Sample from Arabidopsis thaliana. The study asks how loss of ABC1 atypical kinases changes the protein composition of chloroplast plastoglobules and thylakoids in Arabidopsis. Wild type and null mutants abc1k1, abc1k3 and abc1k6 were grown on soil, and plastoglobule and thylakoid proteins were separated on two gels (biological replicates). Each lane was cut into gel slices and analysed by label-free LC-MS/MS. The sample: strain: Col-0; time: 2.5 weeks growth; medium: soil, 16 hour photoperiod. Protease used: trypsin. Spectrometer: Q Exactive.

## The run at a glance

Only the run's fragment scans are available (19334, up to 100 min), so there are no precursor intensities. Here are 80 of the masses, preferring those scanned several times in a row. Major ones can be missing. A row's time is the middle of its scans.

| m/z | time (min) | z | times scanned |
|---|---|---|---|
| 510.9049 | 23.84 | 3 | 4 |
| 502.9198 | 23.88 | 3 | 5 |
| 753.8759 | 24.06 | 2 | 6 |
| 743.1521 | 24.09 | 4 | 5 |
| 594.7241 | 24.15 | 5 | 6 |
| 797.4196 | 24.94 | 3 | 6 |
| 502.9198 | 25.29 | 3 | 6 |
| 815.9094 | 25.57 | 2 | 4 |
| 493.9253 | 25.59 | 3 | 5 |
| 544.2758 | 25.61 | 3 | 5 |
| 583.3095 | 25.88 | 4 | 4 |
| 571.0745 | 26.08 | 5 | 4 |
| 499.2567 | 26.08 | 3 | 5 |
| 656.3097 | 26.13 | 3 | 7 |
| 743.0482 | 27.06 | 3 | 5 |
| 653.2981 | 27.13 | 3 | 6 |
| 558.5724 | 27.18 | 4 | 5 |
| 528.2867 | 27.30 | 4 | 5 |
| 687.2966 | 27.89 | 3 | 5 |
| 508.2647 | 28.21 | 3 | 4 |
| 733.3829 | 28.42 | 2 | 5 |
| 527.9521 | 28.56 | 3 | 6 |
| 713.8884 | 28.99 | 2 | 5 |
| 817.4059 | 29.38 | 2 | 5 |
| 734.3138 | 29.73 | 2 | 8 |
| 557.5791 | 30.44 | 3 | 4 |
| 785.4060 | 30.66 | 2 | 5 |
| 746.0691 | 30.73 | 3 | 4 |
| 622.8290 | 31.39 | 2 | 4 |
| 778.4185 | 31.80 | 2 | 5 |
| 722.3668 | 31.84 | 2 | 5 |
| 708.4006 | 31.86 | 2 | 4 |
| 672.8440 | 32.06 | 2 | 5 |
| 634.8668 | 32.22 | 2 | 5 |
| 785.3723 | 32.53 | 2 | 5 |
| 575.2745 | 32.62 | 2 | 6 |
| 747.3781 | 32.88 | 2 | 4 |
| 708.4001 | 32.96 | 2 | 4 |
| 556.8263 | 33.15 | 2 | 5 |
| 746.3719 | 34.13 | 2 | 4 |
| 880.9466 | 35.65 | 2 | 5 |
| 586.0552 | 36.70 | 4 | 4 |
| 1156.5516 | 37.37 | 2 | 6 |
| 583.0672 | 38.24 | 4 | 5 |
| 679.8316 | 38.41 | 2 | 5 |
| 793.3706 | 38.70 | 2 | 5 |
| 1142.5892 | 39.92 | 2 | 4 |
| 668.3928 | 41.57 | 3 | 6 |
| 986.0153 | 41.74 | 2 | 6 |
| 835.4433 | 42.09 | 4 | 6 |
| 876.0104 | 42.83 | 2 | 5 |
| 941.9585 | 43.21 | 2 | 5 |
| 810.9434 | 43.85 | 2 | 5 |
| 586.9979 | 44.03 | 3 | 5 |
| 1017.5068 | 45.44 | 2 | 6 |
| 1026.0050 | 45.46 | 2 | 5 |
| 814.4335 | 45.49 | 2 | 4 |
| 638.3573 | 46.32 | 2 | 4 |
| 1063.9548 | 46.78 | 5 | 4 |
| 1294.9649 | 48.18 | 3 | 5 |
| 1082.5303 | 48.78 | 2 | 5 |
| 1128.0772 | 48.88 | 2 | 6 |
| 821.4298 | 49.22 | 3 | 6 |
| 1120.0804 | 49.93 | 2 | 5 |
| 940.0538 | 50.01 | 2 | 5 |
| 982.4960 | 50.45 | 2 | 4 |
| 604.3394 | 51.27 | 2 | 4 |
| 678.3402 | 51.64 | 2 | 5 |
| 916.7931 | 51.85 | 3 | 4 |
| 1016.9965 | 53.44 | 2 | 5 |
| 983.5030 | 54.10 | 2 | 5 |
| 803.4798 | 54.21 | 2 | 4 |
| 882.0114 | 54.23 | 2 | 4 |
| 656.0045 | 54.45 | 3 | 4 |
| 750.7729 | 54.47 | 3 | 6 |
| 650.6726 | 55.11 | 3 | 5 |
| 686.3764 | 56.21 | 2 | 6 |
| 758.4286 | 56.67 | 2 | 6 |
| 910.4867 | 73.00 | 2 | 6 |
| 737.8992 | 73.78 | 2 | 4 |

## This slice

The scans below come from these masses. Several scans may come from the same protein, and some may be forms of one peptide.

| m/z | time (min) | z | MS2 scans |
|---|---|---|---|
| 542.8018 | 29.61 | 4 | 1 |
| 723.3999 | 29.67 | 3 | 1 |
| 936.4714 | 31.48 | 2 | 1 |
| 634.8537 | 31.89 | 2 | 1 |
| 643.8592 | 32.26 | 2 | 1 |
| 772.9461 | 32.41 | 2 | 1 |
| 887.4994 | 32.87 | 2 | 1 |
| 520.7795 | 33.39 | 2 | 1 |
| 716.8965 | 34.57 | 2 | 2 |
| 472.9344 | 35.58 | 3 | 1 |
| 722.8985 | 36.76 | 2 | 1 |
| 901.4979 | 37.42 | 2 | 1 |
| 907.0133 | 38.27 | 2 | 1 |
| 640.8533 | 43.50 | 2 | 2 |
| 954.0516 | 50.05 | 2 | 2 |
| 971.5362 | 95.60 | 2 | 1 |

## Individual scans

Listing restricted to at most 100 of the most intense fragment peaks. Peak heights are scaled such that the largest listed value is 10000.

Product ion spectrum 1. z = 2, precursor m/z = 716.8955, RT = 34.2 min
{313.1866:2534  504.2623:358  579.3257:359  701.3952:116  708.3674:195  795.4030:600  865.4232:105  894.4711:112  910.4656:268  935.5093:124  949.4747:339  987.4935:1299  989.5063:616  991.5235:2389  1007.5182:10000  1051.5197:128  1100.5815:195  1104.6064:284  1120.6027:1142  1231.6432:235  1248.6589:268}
Proposed peptide: IAQIP[Oxidation]VSEAYLGR, probability 75%; alternatively another sequence or form, probability 25%
Peak identities: y5 579.3257 | y6 708.3674 | y7 795.4030 | y8 894.4711 | y9 1007.5182 | y9++ 504.2623 | y10 1120.6027 | y11 1248.6589 | b3 313.1866 | y9-H2O 989.5063 | y11-NH3 1231.6432

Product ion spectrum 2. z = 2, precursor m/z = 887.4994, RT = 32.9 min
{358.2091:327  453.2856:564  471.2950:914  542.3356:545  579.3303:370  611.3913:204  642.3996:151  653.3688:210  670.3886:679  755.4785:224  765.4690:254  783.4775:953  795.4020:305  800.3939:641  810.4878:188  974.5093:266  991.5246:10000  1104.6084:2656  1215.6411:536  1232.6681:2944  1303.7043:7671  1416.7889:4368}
Proposed peptide: ATGKIAQIPVSEAYLGR, probability 90%
Peak identities: y5 579.3303 | y7 795.4020 | y9 991.5246 | y10 1104.6084 | y11 1232.6681 | y12 1303.7043 | y13 1416.7889 | b4 358.2091 | b5 471.2950 | b6 542.3356 | b7 670.3886 | b8 783.4775 | y11-NH3 1215.6411 | b5-H2O 453.2856 | b7-NH3 653.3688 | b8-H2O 765.4690 | a7 642.3996 | a8 755.4785

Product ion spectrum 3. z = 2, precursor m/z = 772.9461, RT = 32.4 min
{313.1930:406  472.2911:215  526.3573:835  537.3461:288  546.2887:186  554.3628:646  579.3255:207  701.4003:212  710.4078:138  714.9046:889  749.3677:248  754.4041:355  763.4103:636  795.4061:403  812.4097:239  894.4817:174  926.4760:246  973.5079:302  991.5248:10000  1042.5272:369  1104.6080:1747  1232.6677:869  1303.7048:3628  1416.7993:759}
Relative to scan 2, the neutral mass is about 229.11 Da lighter. Shared peaks include that scan's y5, y7, y9, y10, y11, y12 and y13. Shifted by that mass: scan 2's b8 to 554.3628 (b5 here).
Proposed peptide: KIAQIPVSEAYLGR, probability 99%
Peak identities: y5 579.3255 | y7 795.4061 | y8 894.4817 | y9 991.5248 | y10 1104.6080 | y11 1232.6677 | y12 1303.7048 | y13 1416.7993 | b5 554.3628 | y9-H2O 973.5079 | b5-NH3 537.3461

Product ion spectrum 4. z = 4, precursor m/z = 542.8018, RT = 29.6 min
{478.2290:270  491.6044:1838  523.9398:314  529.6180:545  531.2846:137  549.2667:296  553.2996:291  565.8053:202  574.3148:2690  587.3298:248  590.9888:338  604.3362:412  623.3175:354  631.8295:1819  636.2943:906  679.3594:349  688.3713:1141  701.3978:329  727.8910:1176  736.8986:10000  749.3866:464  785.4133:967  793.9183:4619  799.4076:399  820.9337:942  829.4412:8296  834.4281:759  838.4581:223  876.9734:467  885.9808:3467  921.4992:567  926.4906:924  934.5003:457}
Proposed peptide: VINALANPIDGRGKISASESR, probability 99%
Peak identities: y4 478.2290 | y5 549.2667 | y6 636.2943 | y7 749.3866 | y9 934.5003 | y11++ 574.3148 | y12++ 631.8295 | y13++ 688.3713 | y14++ 736.8986 | y14+++ 491.6044 | y15++ 793.9183 | y15+++ 529.6180 | y16++ 829.4412 | y16+++ 553.2996 | y17++ 885.9808 | y17+++ 590.9888 | y18++ 921.4992 | y11-NH3++ 565.8053 | y12-NH3++ 623.3175 | y13-H2O++ 679.3594 | y14-H2O++ 727.8910 | y15-NH3++ 785.4133 | y16-NH3++ 820.9337 | y17-H2O++ 876.9734 | b14-H2O++ 701.3978

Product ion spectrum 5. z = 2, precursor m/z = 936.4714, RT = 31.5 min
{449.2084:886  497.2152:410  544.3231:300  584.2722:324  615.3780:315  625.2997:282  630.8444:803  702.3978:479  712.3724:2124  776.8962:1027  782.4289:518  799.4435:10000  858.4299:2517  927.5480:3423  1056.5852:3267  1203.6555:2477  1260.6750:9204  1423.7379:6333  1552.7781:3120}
Proposed peptide: GVYEYGFEKPSAIQQR, probability 99%
Peak identities: y4 544.3231 | y6 702.3978 | y7 799.4435 | y8 927.5480 | y9 1056.5852 | y10 1203.6555 | y11 1260.6750 | y11++ 630.8444 | y12 1423.7379 | y12++ 712.3724 | y13 1552.7781 | y13++ 776.8962 | y14++ 858.4299 | b4 449.2084 | y7-NH3 782.4289

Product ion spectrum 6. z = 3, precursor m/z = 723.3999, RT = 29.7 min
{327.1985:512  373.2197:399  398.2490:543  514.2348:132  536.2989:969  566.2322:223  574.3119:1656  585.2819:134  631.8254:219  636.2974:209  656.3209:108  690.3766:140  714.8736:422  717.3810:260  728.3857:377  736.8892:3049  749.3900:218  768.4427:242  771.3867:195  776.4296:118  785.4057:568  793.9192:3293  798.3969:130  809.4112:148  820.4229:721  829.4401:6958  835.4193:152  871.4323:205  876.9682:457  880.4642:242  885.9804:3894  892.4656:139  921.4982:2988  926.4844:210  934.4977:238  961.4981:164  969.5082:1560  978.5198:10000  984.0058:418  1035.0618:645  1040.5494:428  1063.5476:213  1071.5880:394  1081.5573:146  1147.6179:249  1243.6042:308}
Same neutral mass as scan 4, at another charge and at about the same time. Recurring here: that scan's y9, y11++, y12++, y14++, y15++, y16++, y17++ and y18++.
Proposed peptide: VINALANPIDGRGKISASESR, probability 99%
Peak identities: y6 636.2974 | y7 749.3900 | y9 934.4977 | y11 1147.6179 | y11++ 574.3119 | y12++ 631.8254 | y14++ 736.8892 | y15++ 793.9192 | y16++ 829.4401 | y17++ 885.9804 | y18++ 921.4982 | y19++ 978.5198 | y20++ 1035.0618 | y20+++ 690.3766 | b3 327.1985 | y14-NH3++ 728.3857 | y15-NH3++ 785.4057 | y16-H2O++ 820.4229 | y17-H2O++ 876.9682 | y19-H2O++ 969.5082 | b8-NH3 776.4296

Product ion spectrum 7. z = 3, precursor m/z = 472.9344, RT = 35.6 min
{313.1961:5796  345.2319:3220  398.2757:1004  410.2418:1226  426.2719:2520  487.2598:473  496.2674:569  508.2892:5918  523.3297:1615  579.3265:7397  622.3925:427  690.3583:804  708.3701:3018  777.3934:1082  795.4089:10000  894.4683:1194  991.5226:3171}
Against scan 3, the neutral mass is about 128.10 Da lighter. Recurring here: that scan's y5, y7, y8 and y9. Shifted by that mass: that scan's b5 to 426.2719 (b4 here).
Proposed peptide: IAQIPVSEAYLGR, probability 99%
Peak identities: y4 508.2892 | y5 579.3265 | y6 708.3701 | y7 795.4089 | y8 894.4683 | y9 991.5226 | y9++ 496.2674 | b4 426.2719 | b5 523.3297 | b6 622.3925 | y6-H2O 690.3583 | y7-H2O 777.3934 | y9-H2O++ 487.2598 | a4 398.2757 | AQIP internal 410.2418

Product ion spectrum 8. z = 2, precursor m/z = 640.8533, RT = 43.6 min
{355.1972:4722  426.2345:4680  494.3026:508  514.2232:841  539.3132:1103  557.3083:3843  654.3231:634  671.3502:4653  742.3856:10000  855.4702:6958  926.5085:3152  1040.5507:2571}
Proposed peptide: [Formyl]-VINALANPIDGR, probability 90%
Peak identities: y5 557.3083 | y6 671.3502 | y7 742.3856 | y8 855.4702 | y9 926.5085 | y10 1040.5507 | b3 355.1972 | b4 426.2345 | b5 539.3132 | y6-NH3 654.3231

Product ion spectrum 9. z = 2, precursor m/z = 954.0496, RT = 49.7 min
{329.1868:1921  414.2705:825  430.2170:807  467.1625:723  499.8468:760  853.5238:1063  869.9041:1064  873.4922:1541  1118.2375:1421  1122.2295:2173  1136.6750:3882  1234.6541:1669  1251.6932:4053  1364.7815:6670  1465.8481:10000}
Proposed peptide: ITNLTLS[Formyl]PSVIFGYLLK, probability 40%; alternatively another sequence or form, probability 60%
Peak identities: y7 853.5238 | y10 1136.6750 | y11 1251.6932 | y12 1364.7815 | y13 1465.8481 | b3 329.1868 | y11-NH3 1234.6541

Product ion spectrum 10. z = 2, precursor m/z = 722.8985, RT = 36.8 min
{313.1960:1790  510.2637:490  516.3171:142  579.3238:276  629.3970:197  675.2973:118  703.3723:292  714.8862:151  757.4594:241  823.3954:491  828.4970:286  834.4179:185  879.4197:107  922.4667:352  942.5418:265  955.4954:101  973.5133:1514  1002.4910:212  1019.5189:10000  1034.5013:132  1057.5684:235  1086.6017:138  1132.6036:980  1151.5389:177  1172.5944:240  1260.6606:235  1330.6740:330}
Against scan 7, this peptide measures about 28.00 Da heavier. Shared peaks include that scan's y5. Moved by the same mass, divided by the ion's charge: scan 7's y7 to 823.3954, y8 to 922.4667, y9 to 1019.5189, y9++ to 510.2637.
Proposed peptide: IAQIPVS[Formyl]EAYLGR, probability 85%; alternatively another sequence or form, probability 15%
Peak identities: y5 579.3238 | y7 823.3954 | y8 922.4667 | y9 1019.5189 | y9++ 510.2637 | y10 1132.6036 | y11 1260.6606 | y9-NH3 1002.4910 | PVS[Formyl]EAY internal 675.2973

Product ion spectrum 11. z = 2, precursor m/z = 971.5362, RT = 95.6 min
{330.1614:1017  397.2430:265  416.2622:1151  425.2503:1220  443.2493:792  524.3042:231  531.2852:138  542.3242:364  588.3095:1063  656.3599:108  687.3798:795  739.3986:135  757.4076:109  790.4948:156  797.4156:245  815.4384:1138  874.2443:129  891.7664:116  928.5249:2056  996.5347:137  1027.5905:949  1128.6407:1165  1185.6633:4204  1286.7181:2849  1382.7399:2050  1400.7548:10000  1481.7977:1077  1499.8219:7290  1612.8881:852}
Proposed peptide: EVTIVNTGTVLQVGDGIAR, probability 99%
Peak identities: y4 416.2622 | y5 531.2852 | y6 588.3095 | y7 687.3798 | y8 815.4384 | y9 928.5249 | y10 1027.5905 | y11 1128.6407 | y12 1185.6633 | y13 1286.7181 | y14 1400.7548 | y15 1499.8219 | y16 1612.8881 | b3 330.1614 | b4 443.2493 | b5 542.3242 | b6 656.3599 | b7 757.4076 | y14-H2O 1382.7399 | y15-H2O 1481.7977 | b5-H2O 524.3042 | b7-H2O 739.3986 | b8-NH3 797.4156 | b10-H2O 996.5347

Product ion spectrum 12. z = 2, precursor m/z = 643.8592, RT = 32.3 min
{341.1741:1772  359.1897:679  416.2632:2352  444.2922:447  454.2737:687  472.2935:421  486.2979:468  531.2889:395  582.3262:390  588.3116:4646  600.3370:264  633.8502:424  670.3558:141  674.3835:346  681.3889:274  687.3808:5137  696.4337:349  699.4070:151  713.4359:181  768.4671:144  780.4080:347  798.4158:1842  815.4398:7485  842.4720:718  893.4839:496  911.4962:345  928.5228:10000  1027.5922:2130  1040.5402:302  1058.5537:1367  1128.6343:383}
Relative to scan 11, the neutral mass is about 655.35 Da lighter. The peaks in common include that scan's y4, y5, y6, y7, y8, y9, y10 and y11.
Proposed peptide: TGTVLQVGDGIAR, probability 99%
Peak identities: y4 416.2632 | y5 531.2889 | y6 588.3116 | y7 687.3808 | y8 815.4398 | y9 928.5228 | y10 1027.5922 | y11 1128.6343 | b4 359.1897 | b6 600.3370 | b7 699.4070 | y7-NH3 670.3558 | y8-NH3 798.4158 | y9-NH3 911.4962 | b6-H2O 582.3262 | b7-H2O 681.3889

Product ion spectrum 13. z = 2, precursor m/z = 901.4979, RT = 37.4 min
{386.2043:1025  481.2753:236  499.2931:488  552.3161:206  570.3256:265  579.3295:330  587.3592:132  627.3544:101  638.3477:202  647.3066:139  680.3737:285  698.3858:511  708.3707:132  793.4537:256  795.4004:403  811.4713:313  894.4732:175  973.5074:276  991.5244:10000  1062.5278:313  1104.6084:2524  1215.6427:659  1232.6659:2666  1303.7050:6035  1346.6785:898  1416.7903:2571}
Against scan 7, this peptide measures about 385.20 Da heavier. Recurring here: scan 7's y5, y6, y7, y8 and y9. Moved by the same mass: that scan's b4 to 811.4713 (b8 here).
Proposed peptide: ATGRIAQIPVSEAYLGR, probability 90%
Peak identities: y5 579.3295 | y6 708.3707 | y7 795.4004 | y8 894.4732 | y9 991.5244 | y10 1104.6084 | y11 1232.6659 | y12 1303.7050 | y13 1416.7903 | b5 499.2931 | b8 811.4713 | y9-H2O 973.5074 | y11-NH3 1215.6427 | PVSEAY internal 647.3066

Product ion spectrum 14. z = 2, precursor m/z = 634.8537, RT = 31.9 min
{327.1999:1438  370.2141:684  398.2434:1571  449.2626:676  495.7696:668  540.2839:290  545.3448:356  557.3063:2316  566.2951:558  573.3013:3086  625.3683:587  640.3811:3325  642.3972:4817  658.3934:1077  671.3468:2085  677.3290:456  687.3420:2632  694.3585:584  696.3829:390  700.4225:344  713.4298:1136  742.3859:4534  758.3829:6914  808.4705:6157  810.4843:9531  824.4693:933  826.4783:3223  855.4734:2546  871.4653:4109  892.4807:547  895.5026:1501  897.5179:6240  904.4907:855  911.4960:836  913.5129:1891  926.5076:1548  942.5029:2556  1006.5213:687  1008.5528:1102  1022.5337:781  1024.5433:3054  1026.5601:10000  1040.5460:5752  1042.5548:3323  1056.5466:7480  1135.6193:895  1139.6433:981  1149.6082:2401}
Proposed peptide: VINALANP[Oxidation]IDGR, probability 65%; alternatively another sequence or form, probability 35%
Peak identities: y5 573.3013 | y6 687.3420 | y7 758.3829 | y8 871.4653 | y9 942.5029 | y10 1056.5466 | b3 327.1999 | b4 398.2434

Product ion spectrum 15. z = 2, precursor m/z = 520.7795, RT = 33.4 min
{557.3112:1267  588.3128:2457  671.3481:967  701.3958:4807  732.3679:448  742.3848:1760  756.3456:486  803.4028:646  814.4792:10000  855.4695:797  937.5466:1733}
Compared with scan 8, the neutral mass is about 240.15 Da lighter. Shared peaks include that scan's y5, y6, y7 and y8.
Proposed peptide: NALANPIDGR, probability 90%
Peak identities: y5 557.3112 | y6 671.3481 | y7 742.3848 | y8 855.4695

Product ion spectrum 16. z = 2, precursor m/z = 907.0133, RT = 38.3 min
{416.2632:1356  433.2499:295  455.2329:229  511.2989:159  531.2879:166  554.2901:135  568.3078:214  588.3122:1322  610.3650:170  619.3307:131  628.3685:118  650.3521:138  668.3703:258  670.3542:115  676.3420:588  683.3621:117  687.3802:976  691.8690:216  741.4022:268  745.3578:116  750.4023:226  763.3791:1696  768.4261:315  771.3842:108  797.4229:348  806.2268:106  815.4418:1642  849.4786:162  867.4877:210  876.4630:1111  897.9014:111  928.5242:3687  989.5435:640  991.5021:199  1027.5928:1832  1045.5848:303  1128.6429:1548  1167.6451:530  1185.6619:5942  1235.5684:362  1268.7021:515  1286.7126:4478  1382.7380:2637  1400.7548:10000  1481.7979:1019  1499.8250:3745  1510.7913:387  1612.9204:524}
Compared with scan 11, the neutral mass is about 129.05 Da lighter. Recurring here: that scan's y9, y10, y11, y12, y13, y14, y15 and y16. Shifted by that mass: that scan's b7 to 628.3685 (b6 here).
Proposed peptide: VTIVNTGTVLQVGDGIAR, probability 99%
Peak identities: y4 416.2632 | y5 531.2879 | y6 588.3122 | y7 687.3802 | y8 815.4418 | y9 928.5242 | y10 1027.5928 | y11 1128.6429 | y12 1185.6619 | y13 1286.7126 | y14 1400.7548 | y15 1499.8250 | y16 1612.9204 | b6 628.3685 | y7-NH3 670.3542 | y8-H2O 797.4229 | y12-H2O 1167.6451 | y13-H2O 1268.7021 | y14-H2O 1382.7380 | y14-H2O++ 691.8690 | b7-NH3 668.3703 | b8-H2O 768.4261

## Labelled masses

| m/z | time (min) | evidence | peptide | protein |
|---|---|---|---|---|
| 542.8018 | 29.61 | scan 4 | VINALANPIDGRGKISASESR | atpA |
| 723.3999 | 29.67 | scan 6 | VINALANPIDGRGKISASESR | atpA |
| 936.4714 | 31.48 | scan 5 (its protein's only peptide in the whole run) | GVYEYGFEKPSAIQQR | EIF4A3 (rests on one peptide) |
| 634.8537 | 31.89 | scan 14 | VINALANP[Oxidation]IDGR (uncertain) | atpA, if the peptide is right |
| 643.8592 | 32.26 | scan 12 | TGTVLQVGDGIAR | atpA |
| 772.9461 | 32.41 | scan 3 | KIAQIPVSEAYLGR | atpA |
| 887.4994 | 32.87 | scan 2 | ATGKIAQIPVSEAYLGR | atpA |
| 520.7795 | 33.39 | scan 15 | NALANPIDGR | atpA |
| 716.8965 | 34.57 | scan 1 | IAQIP[Oxidation]VSEAYLGR (uncertain) | atpA, if the peptide is right |
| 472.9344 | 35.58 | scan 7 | IAQIPVSEAYLGR | atpA |
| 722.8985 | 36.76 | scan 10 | IAQIPVS[Formyl]EAYLGR | atpA |
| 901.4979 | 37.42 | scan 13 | ATGRIAQIPVSEAYLGR | a variant or close relative of atpA |
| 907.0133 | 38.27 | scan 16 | VTIVNTGTVLQVGDGIAR | atpA |
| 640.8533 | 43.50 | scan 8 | [Formyl]-VINALANPIDGR | atpA |
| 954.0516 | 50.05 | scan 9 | ITNLTLS[Formyl]PSVIFGYLLK (only a guess) | psbC, if the peptide is right |
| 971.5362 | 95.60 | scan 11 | EVTIVNTGTVLQVGDGIAR | atpA |

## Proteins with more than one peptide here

- Scans 2, 3, 4, 6, 7, 8, 10, 11, 12, 13, 15 and 16: 10 peptides of ATP synthase subunit alpha, chloroplastic (atpA, P56757) or of its close relatives. Scans 1 and 14 may belong here too.